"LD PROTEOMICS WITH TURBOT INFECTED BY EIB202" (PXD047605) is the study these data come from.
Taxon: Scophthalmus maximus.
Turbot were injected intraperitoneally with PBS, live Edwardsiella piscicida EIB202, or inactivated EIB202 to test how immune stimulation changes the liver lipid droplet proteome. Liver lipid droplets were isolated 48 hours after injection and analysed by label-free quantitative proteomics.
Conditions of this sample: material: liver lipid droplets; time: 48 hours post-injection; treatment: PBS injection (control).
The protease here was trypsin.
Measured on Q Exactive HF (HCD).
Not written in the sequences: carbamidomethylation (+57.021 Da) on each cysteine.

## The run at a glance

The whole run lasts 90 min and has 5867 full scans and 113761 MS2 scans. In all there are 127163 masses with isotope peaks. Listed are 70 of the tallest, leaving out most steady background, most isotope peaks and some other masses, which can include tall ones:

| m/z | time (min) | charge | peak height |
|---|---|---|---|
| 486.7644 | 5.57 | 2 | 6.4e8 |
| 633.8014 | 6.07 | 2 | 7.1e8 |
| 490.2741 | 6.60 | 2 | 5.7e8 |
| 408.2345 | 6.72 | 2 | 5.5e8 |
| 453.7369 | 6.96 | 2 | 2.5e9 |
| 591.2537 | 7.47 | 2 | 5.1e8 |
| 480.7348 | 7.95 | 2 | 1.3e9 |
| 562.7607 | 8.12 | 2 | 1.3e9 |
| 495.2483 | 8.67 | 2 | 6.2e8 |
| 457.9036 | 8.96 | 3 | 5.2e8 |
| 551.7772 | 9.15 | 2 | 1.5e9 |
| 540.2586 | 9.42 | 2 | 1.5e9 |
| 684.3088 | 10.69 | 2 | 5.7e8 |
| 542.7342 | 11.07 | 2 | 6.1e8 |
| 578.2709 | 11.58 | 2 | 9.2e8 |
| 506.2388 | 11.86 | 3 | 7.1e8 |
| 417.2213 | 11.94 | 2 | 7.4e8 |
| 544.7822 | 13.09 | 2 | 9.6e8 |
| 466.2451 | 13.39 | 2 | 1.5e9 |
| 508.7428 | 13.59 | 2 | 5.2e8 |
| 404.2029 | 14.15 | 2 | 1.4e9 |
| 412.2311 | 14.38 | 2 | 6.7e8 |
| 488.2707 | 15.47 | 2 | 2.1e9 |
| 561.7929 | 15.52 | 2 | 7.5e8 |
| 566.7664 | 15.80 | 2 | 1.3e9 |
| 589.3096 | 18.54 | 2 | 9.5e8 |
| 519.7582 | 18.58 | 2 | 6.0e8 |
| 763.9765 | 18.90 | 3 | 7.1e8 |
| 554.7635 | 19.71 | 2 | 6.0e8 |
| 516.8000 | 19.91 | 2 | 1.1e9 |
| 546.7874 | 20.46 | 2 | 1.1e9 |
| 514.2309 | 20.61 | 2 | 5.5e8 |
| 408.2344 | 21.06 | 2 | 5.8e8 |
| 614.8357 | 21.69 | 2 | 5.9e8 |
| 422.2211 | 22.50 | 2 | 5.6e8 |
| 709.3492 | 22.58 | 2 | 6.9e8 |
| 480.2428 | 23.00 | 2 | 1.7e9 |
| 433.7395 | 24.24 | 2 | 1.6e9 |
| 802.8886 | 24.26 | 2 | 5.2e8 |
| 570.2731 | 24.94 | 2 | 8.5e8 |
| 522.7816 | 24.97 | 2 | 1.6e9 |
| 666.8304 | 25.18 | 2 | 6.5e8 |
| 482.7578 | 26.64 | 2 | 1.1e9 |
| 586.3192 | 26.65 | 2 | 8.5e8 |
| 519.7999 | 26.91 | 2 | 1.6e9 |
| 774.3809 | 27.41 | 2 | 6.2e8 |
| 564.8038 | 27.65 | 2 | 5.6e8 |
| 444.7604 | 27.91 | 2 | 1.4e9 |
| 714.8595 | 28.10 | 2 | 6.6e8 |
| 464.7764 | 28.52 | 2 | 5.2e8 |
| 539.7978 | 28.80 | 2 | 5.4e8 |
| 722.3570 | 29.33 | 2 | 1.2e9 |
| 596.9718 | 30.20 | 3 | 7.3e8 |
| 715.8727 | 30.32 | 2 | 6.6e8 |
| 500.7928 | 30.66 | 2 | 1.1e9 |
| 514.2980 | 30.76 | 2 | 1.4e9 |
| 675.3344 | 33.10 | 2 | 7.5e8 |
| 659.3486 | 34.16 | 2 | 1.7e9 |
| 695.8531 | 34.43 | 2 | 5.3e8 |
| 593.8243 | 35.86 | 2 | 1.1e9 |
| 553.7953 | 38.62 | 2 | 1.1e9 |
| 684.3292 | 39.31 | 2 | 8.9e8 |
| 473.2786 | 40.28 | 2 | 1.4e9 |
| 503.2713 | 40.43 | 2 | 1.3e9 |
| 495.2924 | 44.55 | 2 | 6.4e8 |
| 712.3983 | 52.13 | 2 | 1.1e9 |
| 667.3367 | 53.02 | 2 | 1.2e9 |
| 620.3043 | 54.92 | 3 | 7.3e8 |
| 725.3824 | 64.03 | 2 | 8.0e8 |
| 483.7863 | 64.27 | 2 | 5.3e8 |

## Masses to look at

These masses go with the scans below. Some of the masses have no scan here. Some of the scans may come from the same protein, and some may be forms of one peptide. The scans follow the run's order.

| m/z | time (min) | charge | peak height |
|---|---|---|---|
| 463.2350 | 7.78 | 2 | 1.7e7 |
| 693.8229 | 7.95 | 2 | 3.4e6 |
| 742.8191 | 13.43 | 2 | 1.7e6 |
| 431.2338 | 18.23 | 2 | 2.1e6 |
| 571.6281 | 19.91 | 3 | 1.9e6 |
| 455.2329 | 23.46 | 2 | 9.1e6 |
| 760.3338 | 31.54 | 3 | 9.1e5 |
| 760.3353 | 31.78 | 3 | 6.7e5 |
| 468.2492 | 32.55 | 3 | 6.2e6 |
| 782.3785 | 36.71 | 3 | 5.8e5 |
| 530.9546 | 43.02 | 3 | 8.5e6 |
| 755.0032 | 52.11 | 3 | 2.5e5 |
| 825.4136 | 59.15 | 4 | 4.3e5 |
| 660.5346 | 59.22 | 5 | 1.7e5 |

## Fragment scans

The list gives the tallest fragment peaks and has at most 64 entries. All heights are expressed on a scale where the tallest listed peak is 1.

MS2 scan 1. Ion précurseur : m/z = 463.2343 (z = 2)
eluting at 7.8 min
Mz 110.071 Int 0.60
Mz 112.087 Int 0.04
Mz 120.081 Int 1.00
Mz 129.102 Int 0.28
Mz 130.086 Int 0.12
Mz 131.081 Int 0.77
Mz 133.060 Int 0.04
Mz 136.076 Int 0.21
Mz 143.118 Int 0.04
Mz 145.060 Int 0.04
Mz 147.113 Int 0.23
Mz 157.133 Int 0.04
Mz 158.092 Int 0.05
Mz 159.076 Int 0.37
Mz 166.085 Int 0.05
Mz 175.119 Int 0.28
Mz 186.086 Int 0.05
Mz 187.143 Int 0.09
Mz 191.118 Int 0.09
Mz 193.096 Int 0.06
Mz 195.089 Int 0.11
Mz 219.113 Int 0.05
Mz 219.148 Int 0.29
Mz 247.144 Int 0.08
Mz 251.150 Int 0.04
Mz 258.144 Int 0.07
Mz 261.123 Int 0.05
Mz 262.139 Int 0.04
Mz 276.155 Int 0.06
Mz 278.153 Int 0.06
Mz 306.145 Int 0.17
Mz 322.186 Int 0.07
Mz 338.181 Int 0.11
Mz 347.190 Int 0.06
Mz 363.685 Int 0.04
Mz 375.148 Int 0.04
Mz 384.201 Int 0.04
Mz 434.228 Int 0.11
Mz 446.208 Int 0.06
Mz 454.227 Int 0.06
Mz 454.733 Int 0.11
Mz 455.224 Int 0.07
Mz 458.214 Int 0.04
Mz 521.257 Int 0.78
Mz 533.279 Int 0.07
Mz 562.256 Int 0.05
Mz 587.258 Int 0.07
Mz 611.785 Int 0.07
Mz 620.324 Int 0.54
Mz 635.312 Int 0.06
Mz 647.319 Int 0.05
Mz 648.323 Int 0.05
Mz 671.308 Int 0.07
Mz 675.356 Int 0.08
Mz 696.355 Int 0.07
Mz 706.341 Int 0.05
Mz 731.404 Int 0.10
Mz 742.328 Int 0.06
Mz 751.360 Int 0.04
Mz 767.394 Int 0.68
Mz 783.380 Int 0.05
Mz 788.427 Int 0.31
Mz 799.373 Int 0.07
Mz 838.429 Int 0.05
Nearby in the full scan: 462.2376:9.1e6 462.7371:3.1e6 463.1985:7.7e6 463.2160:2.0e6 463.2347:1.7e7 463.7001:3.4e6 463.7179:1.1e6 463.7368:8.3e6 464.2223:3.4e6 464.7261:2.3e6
Fragment assignments: 120.081: immonium F; 129.102: y1-H2O; 130.086: y1-NH3; 131.081: a2; 147.113: y1; 159.076: b2; 191.118: int AF-CO; 219.113: int AF; 219.148: int FV-CO; 247.144: int FV; 258.144: y2-H2O; 276.155: y2; 278.153: a3; 306.145: b3; 347.190: y3; 375.148: int SSAE; 384.201: y7++; 434.228: y4; 454.227: prec-H2O++; 521.257: y5; 620.324: y6; 767.394: y7; 838.429: y8
Best candidate: SAFVSSAEK (almost certain)

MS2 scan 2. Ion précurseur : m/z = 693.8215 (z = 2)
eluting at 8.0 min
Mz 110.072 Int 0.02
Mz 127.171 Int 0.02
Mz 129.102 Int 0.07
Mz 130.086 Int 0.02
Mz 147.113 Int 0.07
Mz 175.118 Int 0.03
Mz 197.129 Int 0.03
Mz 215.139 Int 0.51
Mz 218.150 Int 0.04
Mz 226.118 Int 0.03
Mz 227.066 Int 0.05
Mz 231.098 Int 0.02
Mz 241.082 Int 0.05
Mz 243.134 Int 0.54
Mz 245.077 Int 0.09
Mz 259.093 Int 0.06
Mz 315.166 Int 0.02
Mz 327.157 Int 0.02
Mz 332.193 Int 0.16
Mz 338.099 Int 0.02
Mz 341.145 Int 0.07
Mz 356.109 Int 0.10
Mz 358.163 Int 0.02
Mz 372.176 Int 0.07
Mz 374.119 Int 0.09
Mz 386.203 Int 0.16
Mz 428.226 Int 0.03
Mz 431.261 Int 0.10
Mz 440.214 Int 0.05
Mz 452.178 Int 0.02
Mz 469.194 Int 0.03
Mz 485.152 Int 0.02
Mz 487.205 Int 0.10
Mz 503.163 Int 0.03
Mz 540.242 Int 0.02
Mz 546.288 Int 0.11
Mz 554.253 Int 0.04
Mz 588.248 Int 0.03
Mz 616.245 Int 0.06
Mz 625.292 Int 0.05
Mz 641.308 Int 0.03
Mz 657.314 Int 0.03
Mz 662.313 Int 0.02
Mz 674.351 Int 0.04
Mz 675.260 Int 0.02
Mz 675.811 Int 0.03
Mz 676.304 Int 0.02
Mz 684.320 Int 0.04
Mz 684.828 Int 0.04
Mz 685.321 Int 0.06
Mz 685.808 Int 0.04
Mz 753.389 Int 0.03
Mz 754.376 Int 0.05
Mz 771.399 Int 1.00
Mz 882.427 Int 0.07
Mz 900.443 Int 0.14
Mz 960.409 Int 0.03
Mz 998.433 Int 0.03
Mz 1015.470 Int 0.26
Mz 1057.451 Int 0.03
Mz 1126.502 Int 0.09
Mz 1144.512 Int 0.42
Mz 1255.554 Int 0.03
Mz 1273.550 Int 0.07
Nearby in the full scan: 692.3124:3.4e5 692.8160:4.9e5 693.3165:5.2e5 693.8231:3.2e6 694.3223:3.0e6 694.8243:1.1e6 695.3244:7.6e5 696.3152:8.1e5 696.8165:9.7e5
Fragment assignments: 129.102: y1-H2O; 130.086: y1-NH3; 147.113: y1; 215.139: a2; 218.150: y2; 226.118: int PQ; 227.066: int ED-H2O; 231.098: int EE-CO; 241.082: int EE-H2O; 243.134: b2; 245.077: int ED; 259.093: int EE; 315.166: y3-NH3; 332.193: y3; 341.145: int PQD; 356.109: int EED-H2O; 372.176: b3; 374.119: int EED; 386.203: y7++; 431.261: y4; 440.214: int PQDV; 469.194: b4-H2O; 487.205: b4; 503.163: int EEDE; 546.288: y5; 554.253: int PQDVN; 588.248: a5; 616.245: b5; 625.292: int PQDVNA; 657.314: y6-NH3; 674.351: y6; 753.389: y7-H2O; 754.376: y7-NH3; 771.399: y7; 882.427: y8-H2O; 900.443: y8; 998.433: y9-NH3; 1015.470: y9; 1126.502: y10-H2O; 1144.512: y10; 1255.554: y11-H2O; 1273.550: y11
Best candidate: LEEDEPQDVNAK (almost certain)

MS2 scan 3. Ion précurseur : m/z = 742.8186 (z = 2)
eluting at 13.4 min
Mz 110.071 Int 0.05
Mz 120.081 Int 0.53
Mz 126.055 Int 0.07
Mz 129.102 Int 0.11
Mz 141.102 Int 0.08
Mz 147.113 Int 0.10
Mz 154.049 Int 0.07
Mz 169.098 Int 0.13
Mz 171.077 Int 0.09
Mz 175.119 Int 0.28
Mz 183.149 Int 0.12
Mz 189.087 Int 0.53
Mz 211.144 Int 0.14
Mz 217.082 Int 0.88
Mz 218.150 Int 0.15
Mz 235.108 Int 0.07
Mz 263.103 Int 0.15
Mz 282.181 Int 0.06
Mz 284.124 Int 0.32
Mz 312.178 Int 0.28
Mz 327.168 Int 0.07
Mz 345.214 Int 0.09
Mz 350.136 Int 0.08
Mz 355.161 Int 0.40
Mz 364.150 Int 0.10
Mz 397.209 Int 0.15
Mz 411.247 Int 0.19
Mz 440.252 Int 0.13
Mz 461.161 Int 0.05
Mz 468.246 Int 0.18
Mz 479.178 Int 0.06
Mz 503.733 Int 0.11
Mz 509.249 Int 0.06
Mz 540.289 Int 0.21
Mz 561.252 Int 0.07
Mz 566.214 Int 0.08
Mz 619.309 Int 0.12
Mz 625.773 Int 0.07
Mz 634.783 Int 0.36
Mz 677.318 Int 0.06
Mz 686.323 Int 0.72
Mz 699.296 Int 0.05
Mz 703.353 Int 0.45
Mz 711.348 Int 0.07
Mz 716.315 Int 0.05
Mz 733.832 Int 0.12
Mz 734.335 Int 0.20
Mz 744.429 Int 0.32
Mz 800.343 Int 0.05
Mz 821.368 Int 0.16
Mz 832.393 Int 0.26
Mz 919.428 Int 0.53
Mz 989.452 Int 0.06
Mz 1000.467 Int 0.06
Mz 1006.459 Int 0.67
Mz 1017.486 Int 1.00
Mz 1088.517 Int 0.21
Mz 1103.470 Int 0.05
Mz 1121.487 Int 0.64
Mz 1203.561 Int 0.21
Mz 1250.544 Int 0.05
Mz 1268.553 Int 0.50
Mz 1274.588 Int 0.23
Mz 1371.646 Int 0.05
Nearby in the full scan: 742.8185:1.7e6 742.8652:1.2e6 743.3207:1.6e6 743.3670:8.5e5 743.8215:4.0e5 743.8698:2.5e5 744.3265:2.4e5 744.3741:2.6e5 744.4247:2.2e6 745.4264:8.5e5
Fragment assignments: 110.071: immonium H; 120.081: immonium F; 175.119: y1; 189.087: a2; 217.082: b2; 235.108: int FD-CO; 263.103: int FD; 312.178: y2; 350.136: int FDS; 364.150: b3; 411.247: y3; 479.178: b4; 503.733: y8++; 540.289: y4; 561.252: y9++; 566.214: b5; 625.773: y10-H2O++; 634.783: y10++; 686.323: y5-NH3; 699.296: y11++; 703.353: y5; 832.393: y6; 919.428: y7; 1006.459: y8; 1103.470: y9-H2O; 1121.487: y9; 1250.544: y10-H2O; 1268.553: y10
Best candidate: SEFDSSEYEVHR (almost certain)
Likely co-fragmented peptide: IPADAPVSDANTDAK (2+, m/z 742.87): 147.113: y1; 211.144: b2; 218.150: y2; 282.181: b3; 397.209: b4; 468.246: b5; 619.309: y6; 734.335: y7; 821.368: y8; 1017.486: y10; 1088.517: y11; 1274.588: y13; 1371.646: y14

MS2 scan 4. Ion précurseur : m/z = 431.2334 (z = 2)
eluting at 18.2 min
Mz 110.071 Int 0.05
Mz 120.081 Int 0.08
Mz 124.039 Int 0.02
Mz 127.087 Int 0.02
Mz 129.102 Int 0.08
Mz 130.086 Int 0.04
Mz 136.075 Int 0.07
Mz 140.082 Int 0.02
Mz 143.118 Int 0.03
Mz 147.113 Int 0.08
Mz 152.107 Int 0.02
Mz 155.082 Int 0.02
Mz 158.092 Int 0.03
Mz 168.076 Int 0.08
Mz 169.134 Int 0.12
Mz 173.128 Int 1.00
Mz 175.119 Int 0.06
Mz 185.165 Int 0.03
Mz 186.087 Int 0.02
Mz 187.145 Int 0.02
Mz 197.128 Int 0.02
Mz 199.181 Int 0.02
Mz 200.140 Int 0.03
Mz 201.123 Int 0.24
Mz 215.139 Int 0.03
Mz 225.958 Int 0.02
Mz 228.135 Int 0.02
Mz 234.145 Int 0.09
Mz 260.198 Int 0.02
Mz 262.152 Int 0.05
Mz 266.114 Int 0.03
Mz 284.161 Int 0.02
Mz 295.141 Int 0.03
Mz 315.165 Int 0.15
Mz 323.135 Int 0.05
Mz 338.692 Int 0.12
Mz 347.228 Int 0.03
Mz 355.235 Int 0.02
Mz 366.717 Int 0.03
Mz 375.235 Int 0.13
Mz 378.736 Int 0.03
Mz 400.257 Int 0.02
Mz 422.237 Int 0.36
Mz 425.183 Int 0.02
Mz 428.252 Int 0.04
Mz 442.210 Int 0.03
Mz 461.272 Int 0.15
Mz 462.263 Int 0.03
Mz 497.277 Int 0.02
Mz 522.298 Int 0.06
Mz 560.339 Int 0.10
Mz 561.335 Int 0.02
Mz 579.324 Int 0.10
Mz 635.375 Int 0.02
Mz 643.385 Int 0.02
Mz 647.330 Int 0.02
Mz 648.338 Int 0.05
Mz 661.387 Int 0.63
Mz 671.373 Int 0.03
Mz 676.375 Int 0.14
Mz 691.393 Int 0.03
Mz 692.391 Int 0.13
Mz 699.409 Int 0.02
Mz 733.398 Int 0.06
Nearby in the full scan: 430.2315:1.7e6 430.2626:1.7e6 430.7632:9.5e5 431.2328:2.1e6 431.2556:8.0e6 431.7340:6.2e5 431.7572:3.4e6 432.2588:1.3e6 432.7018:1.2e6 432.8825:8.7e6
Fragment assignments: 120.081: immonium F; 158.092: a2; 168.076: b2-H2O; 175.119: y1; 186.087: b2; 262.152: y2; 266.114: b3-NH3; 323.135: b4-NH3; 338.692: y6++; 375.235: y3; 522.298: y4; 579.324: y5; 676.375: y6; 733.398: y7
Best candidate: QGPGFLSR (almost certain)

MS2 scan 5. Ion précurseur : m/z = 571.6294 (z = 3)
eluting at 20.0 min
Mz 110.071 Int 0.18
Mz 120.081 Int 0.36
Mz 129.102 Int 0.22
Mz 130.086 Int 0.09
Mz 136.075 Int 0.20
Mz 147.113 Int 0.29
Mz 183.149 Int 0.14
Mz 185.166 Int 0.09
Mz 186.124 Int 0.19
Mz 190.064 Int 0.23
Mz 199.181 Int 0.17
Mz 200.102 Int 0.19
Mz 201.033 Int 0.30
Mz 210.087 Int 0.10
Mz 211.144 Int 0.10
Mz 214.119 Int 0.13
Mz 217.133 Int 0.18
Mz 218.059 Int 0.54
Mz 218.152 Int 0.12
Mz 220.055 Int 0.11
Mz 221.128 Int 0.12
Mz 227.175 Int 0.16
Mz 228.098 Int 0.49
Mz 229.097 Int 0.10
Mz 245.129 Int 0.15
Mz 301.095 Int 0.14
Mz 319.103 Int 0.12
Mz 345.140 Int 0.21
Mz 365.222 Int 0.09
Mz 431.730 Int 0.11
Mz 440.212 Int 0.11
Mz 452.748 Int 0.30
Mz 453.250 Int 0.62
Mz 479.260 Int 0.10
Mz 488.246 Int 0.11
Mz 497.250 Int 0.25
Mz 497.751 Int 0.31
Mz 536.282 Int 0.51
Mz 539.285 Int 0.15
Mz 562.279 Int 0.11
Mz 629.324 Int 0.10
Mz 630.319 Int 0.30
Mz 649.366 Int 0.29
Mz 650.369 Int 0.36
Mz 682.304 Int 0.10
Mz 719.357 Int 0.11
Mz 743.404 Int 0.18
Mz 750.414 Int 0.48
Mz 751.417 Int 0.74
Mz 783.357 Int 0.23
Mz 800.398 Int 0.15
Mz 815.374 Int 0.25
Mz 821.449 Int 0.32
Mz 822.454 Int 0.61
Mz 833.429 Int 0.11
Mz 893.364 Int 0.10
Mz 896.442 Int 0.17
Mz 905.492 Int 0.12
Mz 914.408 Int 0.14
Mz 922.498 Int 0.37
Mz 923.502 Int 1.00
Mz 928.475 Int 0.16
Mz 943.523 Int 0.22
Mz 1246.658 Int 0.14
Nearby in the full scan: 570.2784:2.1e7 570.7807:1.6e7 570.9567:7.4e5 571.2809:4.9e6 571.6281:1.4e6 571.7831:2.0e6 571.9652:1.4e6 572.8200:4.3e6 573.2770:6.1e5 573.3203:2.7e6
Fragment assignments: 110.071: immonium H; 120.081: immonium F; 129.102: y1-H2O; 130.086: y1-NH3; 136.075: immonium Y; 147.113: y1; 800.398: y13++; 1246.658: y10
Best candidate: ISEHPILSYNQHFK (about even)
Likely co-fragmented peptide: GCTATLGNFAK (2+, m/z 570.28): 218.059: b2; 218.152: y2; 479.260: y4; 536.282: y5; 649.366: y6; 750.414: y7; 821.449: y8; 922.498: y9

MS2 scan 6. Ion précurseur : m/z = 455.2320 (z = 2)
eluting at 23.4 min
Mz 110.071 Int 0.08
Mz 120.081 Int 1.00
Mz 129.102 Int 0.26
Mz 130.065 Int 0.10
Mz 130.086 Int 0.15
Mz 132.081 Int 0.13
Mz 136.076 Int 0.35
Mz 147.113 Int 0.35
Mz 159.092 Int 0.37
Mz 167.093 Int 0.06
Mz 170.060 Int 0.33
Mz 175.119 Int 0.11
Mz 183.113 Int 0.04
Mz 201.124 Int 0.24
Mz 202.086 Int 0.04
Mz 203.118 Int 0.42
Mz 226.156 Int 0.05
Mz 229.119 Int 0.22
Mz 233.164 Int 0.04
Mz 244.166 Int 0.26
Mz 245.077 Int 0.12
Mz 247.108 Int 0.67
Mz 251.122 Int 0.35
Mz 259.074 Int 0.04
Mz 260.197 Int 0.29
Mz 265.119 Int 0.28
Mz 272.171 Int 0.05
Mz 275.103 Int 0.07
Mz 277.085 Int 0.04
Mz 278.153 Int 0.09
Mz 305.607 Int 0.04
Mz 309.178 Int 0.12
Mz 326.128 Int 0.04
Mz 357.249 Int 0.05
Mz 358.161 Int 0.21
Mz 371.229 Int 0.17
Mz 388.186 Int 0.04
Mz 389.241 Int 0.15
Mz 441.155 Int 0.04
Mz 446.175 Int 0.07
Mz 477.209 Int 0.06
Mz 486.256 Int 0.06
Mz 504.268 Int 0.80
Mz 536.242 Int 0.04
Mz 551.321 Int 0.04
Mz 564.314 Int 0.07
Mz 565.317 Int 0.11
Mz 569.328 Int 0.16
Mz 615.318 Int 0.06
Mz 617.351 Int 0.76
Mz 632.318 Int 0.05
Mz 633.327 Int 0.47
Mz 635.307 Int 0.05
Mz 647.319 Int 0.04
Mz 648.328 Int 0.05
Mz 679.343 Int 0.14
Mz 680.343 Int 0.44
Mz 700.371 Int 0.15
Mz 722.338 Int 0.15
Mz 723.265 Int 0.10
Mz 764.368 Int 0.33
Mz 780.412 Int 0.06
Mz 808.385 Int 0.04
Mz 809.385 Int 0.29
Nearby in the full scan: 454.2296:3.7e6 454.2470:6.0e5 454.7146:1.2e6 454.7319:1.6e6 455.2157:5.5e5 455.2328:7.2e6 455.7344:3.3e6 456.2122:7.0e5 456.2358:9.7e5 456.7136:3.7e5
Fragment assignments: 129.102: y1-H2O; 130.086: y1-NH3; 136.076: immonium Y; 147.113: y1; 260.197: y2; 265.119: a2; 275.103: b2-H2O; 309.178: y5++; 358.161: int LDE; 371.229: y3-H2O; 388.186: b3-H2O; 389.241: y3; 486.256: y4-H2O; 504.268: y4; 617.351: y5; 780.412: y6
Best candidate: EYLDELK (almost certain)

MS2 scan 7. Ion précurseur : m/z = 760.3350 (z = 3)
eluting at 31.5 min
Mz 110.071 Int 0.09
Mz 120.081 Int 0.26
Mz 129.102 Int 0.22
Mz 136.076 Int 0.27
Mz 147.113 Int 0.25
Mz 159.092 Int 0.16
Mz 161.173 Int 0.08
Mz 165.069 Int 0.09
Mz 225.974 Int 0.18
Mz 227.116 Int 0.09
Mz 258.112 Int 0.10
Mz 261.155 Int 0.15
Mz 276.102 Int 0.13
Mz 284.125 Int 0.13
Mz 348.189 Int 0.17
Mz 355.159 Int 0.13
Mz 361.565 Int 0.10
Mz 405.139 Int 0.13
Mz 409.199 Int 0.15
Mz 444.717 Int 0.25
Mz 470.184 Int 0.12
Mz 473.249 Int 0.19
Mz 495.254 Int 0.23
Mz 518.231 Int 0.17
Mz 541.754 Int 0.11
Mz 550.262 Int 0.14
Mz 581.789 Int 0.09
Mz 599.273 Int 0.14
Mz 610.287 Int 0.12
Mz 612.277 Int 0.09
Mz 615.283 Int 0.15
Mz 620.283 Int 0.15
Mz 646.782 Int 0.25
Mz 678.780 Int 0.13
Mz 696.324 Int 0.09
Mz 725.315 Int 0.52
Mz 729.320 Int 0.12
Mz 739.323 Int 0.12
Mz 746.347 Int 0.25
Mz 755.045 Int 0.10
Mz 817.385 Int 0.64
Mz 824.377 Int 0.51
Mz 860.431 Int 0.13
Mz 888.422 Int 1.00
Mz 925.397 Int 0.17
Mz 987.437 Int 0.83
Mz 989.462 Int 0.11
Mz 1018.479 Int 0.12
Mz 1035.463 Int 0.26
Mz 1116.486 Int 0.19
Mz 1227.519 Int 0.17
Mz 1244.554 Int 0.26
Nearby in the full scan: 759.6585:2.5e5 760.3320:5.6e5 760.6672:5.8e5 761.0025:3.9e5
Fragment assignments: 120.081: immonium F; 129.102: y1-H2O; 136.076: immonium Y; 147.113: y1; 227.116: b2-NH3; 261.155: y2; 276.102: int M(ox)Q; 348.189: y3; 409.199: b7++; 444.717: b8++; 495.254: y4; 518.231: b9++; 599.273: b5; 610.287: y5; 646.782: b11++; 725.315: y6; 729.320: b6-NH3; 746.347: b6; 817.385: b7; 824.377: y7; 860.431: a8; 888.422: b8; 987.437: y8; 1035.463: b9; 1116.486: y9; 1227.519: y10-NH3; 1244.554: y10
Best candidate: SRPEEFAAM(ox)QEYVDDFSNK (almost certain)

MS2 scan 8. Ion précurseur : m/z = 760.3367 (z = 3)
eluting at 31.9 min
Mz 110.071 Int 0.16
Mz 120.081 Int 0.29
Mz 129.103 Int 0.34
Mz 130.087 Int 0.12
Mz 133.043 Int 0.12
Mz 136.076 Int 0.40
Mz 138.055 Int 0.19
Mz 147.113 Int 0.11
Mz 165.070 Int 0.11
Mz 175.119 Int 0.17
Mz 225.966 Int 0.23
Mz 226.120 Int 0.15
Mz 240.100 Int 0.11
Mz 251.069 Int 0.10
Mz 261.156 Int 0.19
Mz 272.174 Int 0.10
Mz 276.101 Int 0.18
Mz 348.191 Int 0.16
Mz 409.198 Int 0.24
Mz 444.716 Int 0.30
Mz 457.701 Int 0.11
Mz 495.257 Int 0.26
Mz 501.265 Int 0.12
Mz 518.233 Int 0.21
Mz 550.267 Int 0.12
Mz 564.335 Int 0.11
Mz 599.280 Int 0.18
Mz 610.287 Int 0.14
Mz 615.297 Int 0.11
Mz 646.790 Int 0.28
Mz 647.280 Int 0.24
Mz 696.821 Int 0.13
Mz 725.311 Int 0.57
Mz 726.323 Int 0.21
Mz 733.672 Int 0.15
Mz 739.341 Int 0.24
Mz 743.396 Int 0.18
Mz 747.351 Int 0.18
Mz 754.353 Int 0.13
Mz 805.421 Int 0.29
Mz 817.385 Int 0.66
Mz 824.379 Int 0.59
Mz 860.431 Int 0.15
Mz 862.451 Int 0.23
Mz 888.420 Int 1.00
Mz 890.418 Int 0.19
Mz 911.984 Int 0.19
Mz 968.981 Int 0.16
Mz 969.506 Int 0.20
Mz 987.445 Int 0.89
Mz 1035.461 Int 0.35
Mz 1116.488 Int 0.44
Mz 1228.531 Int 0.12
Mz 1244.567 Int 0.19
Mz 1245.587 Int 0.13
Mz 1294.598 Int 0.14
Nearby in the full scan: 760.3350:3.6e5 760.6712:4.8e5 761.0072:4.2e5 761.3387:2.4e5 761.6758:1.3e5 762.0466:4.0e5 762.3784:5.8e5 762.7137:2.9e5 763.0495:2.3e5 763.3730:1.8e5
Same precursor as scan 7 and at about the same time. The peaks in common include that scan's y2, y3, y4, y5, y6, y7, y8 and y9.
Fragment assignments: 120.081: immonium F; 129.103: y1-H2O; 130.087: y1-NH3; 136.076: immonium Y; 147.113: y1; 261.156: y2; 276.101: int M(ox)Q; 348.191: y3; 409.198: b7++; 444.716: b8++; 495.257: y4; 518.233: b9++; 599.280: b5; 610.287: y5; 646.790: b11++; 725.311: y6; 817.385: b7; 824.379: y7; 860.431: a8; 888.420: b8; 987.445: y8; 1035.461: b9; 1116.488: y9
Best candidate: SRPEEFAAM(ox)QEYVDDFSNK (almost certain)

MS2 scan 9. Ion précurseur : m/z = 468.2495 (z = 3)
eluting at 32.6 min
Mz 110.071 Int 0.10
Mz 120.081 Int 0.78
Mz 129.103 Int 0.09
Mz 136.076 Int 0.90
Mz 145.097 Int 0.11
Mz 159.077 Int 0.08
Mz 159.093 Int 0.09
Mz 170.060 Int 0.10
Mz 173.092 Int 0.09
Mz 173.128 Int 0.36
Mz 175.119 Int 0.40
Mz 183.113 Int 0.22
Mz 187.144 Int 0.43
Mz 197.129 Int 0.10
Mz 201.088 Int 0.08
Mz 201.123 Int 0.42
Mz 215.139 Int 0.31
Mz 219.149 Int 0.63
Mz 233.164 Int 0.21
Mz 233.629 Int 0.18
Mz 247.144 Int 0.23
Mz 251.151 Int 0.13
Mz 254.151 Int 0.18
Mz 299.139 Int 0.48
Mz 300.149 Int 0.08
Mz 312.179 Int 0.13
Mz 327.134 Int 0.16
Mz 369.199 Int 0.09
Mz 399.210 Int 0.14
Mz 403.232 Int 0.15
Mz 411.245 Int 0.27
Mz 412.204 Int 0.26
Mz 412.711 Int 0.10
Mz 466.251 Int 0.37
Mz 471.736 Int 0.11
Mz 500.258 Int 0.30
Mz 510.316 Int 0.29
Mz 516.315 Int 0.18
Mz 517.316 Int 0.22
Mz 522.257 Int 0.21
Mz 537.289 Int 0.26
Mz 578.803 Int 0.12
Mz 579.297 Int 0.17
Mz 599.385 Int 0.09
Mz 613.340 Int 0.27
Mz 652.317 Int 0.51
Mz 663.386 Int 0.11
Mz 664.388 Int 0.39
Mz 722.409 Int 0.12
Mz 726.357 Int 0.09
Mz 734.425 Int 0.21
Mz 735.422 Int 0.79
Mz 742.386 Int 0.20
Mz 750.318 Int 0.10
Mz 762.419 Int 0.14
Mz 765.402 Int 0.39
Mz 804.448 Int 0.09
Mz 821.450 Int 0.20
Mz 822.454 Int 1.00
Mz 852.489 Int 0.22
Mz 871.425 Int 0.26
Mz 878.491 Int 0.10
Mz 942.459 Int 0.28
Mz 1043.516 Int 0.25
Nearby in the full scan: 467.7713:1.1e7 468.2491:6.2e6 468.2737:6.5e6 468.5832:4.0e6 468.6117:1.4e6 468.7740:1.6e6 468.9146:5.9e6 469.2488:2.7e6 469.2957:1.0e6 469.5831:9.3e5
Fragment assignments: 110.071: immonium H; 120.081: immonium F; 175.119: y1; 219.149: a2; 247.144: b2; 312.179: y2; 399.210: y3; 471.736: y8++; 500.258: y4; 522.257: y9++; 578.803: y10++; 613.340: y5; 742.386: y6; 871.425: y7; 942.459: y8; 1043.516: y9
Best candidate: VFLTAEELTSHR (almost certain)
Likely co-fragmented peptide: YYVTIIDAPGHR (3+, m/z 468.91): 327.134: b2; 369.199: y3; 466.251: y4; 537.289: y5; 652.317: y6; 765.402: y7; 878.491: y8

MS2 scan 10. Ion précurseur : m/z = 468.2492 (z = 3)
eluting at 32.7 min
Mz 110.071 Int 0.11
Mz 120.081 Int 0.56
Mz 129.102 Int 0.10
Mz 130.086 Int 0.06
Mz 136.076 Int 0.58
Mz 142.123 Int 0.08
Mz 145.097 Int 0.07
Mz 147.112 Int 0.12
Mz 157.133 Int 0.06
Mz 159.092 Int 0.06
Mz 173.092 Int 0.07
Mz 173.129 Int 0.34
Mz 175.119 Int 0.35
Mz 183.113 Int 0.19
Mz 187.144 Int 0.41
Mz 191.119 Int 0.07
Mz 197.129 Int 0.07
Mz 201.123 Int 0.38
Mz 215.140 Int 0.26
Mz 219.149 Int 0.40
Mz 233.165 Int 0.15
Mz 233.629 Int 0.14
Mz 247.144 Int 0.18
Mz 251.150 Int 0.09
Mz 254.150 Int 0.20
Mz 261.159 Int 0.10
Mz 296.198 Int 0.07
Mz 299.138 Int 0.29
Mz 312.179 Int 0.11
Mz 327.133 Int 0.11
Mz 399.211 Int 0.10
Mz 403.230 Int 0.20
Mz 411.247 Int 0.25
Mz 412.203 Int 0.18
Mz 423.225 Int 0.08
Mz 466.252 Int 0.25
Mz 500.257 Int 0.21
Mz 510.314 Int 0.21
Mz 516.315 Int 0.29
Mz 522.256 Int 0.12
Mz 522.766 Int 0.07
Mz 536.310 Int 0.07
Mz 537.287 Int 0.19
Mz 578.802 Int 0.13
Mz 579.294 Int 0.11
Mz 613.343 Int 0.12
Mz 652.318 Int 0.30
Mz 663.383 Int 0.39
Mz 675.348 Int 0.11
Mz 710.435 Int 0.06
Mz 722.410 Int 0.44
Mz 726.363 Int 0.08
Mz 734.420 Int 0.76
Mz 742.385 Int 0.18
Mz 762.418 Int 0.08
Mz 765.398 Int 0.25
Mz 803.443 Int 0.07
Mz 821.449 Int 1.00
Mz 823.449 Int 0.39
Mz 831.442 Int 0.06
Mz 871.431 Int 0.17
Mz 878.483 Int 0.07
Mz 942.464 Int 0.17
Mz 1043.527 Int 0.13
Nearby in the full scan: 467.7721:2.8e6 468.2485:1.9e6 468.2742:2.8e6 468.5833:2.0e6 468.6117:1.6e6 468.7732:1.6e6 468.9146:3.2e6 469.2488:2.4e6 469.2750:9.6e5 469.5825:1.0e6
Same precursor as scan 9 and at about the same time. Recurring here: scan 9's y3, y4, y5, y6, y7, y8, y9++ and y10++.
Fragment assignments: 110.071: immonium H; 120.081: immonium F; 175.119: y1; 219.149: a2; 247.144: b2; 312.179: y2; 399.211: y3; 500.257: y4; 522.256: y9++; 578.802: y10++; 613.343: y5; 742.385: y6; 871.431: y7; 942.464: y8
Best candidate: VFLTAEELTSHR (almost certain)
Likely co-fragmented peptide: ISAFIVER (2+, m/z 467.77): 201.123: b2; 403.230: y3; 516.315: y4; 663.383: y5; 734.420: y6; 821.449: y7

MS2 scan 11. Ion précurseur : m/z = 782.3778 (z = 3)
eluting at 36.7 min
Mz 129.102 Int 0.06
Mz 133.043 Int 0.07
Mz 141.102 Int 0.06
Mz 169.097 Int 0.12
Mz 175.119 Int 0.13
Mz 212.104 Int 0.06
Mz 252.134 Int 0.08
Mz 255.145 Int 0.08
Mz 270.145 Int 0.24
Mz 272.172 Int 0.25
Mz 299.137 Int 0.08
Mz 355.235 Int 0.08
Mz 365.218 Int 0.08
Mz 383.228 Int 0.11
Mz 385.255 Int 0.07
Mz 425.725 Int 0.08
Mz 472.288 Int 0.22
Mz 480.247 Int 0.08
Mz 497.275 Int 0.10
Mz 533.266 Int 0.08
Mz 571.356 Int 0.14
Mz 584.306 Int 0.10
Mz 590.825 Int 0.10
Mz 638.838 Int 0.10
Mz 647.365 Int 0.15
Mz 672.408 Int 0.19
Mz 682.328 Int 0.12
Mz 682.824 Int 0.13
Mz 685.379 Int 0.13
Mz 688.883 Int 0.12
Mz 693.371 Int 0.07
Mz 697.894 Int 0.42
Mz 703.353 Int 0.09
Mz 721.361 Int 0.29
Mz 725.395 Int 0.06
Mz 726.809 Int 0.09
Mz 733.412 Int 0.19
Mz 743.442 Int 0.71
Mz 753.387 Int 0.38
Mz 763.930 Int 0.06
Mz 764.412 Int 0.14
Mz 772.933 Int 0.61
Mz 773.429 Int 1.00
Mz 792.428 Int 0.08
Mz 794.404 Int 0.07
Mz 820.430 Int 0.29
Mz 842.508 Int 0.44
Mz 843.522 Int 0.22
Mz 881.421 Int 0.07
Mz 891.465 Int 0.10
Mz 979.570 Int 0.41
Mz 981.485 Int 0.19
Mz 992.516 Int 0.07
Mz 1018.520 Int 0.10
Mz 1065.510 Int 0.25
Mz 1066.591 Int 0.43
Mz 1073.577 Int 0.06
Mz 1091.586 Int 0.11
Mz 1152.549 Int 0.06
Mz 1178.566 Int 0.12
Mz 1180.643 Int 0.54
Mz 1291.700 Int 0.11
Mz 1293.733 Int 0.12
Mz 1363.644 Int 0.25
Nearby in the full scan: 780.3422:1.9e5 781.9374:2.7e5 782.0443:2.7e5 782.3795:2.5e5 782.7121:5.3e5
Fragment assignments: 175.119: y1; 425.725: b9++; 533.266: y9++; 682.328: y12++; 682.824: y12++ isotope; 725.395: a8; 753.387: b8; 794.404: y6; 881.421: y7; 981.485: b10; 1065.510: y9; 1152.549: y10; 1363.644: y12
Best candidate: KAPVADGNPMPNSPSSMVNQFR as its M+1 isotope (highly likely)

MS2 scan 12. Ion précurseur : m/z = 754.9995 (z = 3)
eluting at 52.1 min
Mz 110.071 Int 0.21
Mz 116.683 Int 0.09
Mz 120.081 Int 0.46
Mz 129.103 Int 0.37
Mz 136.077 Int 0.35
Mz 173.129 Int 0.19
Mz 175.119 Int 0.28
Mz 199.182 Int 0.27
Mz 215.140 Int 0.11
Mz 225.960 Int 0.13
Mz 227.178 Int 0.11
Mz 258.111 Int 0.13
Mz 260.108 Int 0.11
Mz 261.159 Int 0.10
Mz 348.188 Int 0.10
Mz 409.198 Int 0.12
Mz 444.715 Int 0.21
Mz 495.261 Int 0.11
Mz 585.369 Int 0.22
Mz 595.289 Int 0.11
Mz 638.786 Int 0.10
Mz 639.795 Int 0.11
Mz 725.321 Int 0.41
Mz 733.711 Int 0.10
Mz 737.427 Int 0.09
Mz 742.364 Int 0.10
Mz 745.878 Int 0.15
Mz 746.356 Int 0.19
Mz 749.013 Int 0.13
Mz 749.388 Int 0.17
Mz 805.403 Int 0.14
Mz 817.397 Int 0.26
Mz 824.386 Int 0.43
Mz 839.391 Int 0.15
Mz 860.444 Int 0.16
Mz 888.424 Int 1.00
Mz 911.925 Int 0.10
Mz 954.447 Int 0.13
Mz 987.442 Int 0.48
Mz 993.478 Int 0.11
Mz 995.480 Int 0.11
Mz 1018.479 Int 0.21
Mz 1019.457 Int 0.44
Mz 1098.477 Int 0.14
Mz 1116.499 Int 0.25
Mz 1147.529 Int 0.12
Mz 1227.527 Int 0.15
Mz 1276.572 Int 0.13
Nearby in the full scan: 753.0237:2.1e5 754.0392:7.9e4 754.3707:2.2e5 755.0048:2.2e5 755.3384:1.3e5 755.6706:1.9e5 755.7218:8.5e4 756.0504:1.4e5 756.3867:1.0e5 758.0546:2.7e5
Compared with scan 7, this peptide measures about 16.01 Da lighter. Shared peaks include that scan's b8++, y2, y3, y4, y6, y7, y8 and y9. Shifted by that mass, divided by the ion's charge: that scan's b9 to 1019.457, b11++ to 638.786.
Fragment assignments: 120.081: immonium F; 129.103: y1-H2O; 136.077: immonium Y; 258.111: int QE; 260.108: int MQ; 261.159: y2; 348.188: y3; 409.198: b7++; 444.715: b8++; 495.261: y4; 638.786: b11++; 725.321: y6; 746.356: b6; 749.013: prec-H2O+++; 817.397: b7; 824.386: y7; 888.424: b8; 987.442: y8; 1019.457: b9; 1098.477: y9-H2O; 1116.499: y9; 1147.529: b10; 1227.527: y10-NH3; 1276.572: b11
Best candidate: SRPEEFAAMQEYVDDFSNK (highly likely)

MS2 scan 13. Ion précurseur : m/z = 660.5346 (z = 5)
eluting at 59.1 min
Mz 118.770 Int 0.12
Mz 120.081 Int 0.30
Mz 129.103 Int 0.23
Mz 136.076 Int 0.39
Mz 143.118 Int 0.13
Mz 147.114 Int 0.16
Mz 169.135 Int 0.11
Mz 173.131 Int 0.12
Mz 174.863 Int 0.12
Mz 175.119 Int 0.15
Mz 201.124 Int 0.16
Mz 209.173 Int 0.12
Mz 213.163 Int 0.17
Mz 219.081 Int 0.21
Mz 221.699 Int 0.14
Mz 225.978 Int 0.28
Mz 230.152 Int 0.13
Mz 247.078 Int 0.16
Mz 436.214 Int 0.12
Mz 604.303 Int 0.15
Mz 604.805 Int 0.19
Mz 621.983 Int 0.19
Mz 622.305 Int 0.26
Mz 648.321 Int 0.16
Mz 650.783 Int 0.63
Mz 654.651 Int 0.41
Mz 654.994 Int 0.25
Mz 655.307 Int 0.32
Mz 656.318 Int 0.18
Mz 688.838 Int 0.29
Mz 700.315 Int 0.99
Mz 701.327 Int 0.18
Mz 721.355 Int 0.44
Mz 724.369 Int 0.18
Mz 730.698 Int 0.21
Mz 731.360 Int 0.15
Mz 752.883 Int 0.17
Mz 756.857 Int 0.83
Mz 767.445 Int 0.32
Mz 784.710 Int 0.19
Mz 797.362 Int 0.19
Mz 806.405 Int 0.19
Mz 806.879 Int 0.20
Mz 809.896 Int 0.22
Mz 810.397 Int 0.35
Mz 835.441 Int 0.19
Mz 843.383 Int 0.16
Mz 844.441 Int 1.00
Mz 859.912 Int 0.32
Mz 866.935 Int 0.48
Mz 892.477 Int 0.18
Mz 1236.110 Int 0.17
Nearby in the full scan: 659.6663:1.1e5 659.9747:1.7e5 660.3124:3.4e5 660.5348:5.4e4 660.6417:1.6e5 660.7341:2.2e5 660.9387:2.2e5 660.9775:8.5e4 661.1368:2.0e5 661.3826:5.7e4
Fragment assignments: 129.103: y1-H2O; 136.076: immonium Y; 147.114: y1; 650.783: b11++; 688.838: y11++; 700.315: b12++; 721.355: y6; 756.857: b13++; 784.710: b20+++; 806.405: b14++; 835.441: y14-H2O++; 844.441: y14++
Best candidate: ETEEHAHHLSEVLVPTLHEYILCAETLK (highly likely)

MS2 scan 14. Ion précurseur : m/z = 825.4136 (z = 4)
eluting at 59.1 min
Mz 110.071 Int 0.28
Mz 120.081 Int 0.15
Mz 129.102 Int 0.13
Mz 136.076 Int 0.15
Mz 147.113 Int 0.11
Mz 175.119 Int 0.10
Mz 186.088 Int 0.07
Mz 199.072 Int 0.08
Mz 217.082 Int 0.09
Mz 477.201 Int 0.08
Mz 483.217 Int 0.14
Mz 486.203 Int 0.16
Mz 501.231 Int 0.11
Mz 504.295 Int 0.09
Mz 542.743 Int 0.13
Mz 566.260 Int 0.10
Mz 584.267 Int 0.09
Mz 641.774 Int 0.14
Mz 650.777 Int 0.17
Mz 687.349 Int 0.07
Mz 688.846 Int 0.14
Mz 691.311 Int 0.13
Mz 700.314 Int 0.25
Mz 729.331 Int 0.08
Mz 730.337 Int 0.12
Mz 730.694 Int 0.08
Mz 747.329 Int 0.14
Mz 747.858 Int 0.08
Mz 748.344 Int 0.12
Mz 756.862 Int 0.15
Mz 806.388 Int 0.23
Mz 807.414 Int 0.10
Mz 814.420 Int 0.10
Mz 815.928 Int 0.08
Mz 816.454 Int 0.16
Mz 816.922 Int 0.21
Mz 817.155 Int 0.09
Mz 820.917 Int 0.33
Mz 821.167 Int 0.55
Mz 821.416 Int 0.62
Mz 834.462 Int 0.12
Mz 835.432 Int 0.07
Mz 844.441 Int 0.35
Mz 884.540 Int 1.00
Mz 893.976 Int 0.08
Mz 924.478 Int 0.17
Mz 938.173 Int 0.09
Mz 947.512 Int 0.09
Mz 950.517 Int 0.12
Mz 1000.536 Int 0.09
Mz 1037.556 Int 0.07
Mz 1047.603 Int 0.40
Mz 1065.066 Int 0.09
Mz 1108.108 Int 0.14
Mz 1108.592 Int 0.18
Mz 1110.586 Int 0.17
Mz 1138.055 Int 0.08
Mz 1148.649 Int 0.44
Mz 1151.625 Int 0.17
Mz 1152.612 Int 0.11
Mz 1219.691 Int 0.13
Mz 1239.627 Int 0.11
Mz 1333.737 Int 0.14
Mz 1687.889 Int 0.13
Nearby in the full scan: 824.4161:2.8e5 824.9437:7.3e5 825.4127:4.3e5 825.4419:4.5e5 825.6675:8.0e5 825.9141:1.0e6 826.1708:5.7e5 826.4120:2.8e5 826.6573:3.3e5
The same neutral mass as scan 13, at another charge and at about the same time. Shared peaks include scan 13's b11++, b12++, b13++, b14++, y1, y11++ and y14++.
Fragment assignments: 110.071: immonium H; 129.102: y1-H2O; 136.076: immonium Y; 147.113: y1; 477.201: b8-H2O++; 486.203: b8++; 542.743: b9++; 641.774: b11-H2O++; 650.777: b11++; 687.349: b18+++; 688.846: y11++; 691.311: b12-H2O++; 700.314: b12++; 747.858: b13-H2O++; 756.862: b13++; 806.388: b14++; 820.917: prec-H2O++++; 821.167: prec-NH3++++; 821.416: prec-NH3++++ isotope; 835.432: y14-H2O++; 844.441: y14++; 893.976: y15++; 947.512: y8; 950.517: y16++; 1108.108: y19++; 1110.586: y9; 1239.627: y10; 1687.889: y14
Best candidate: ETEEHAHHLSEVLVPTLHEYILCAETLK (highly likely)
Likely co-fragmented peptide: ESVNATYPVAIVMVR (2+, m/z 824.94): 175.119: y1; 217.082: b2; 501.231: b5; 504.295: y4; 884.540: y8; 1047.603: y9; 1148.649: y10; 1219.691: y11; 1333.737: y12

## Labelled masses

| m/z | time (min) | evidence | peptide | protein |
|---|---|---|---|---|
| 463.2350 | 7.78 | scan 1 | SAFVSSAEK | SNX7 |
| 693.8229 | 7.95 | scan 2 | LEEDEPQDVNAK | SNX7 |
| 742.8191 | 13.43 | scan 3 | SEFDSSEYEVHR | SNX7 |
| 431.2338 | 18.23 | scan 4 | QGPGFLSR | SNX7 |
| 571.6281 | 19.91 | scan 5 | ISEHPILSYNQHFK (uncertain) | SNX7, if the peptide is right |
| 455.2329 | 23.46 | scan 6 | EYLDELK | SNX7 |
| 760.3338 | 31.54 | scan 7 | SRPEEFAAM(ox)QEYVDDFSNK | SNX7 |
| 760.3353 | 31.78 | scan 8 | SRPEEFAAM(ox)QEYVDDFSNK | SNX7 |
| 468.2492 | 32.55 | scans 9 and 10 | VFLTAEELTSHR | SNX7 |
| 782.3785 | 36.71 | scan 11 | KAPVADGNPMPNSPSSMVNQFR as its M+1 isotope | SNX7 |
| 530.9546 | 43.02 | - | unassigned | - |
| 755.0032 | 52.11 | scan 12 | SRPEEFAAMQEYVDDFSNK | SNX7 |
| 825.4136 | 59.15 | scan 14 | ETEEHAHHLSEVLVPTLHEYILCAETLK | SNX7 |
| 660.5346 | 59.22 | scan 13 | ETEEHAHHLSEVLVPTLHEYILCAETLK | SNX7 |

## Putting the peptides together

- Scans 1, 2, 3, 4, 6, 7, 8, 9, 10, 11, 12, 13 and 14: 9 peptides of Sorting nexin 7 (SNX7, A0A8D2ZTS0). These scans cover residues 71-104, 135-146, 216-227, 229-236, 253-271, 288-294, 327-354 and 419-427 of its 460 residues. Scan 5 may belong here too.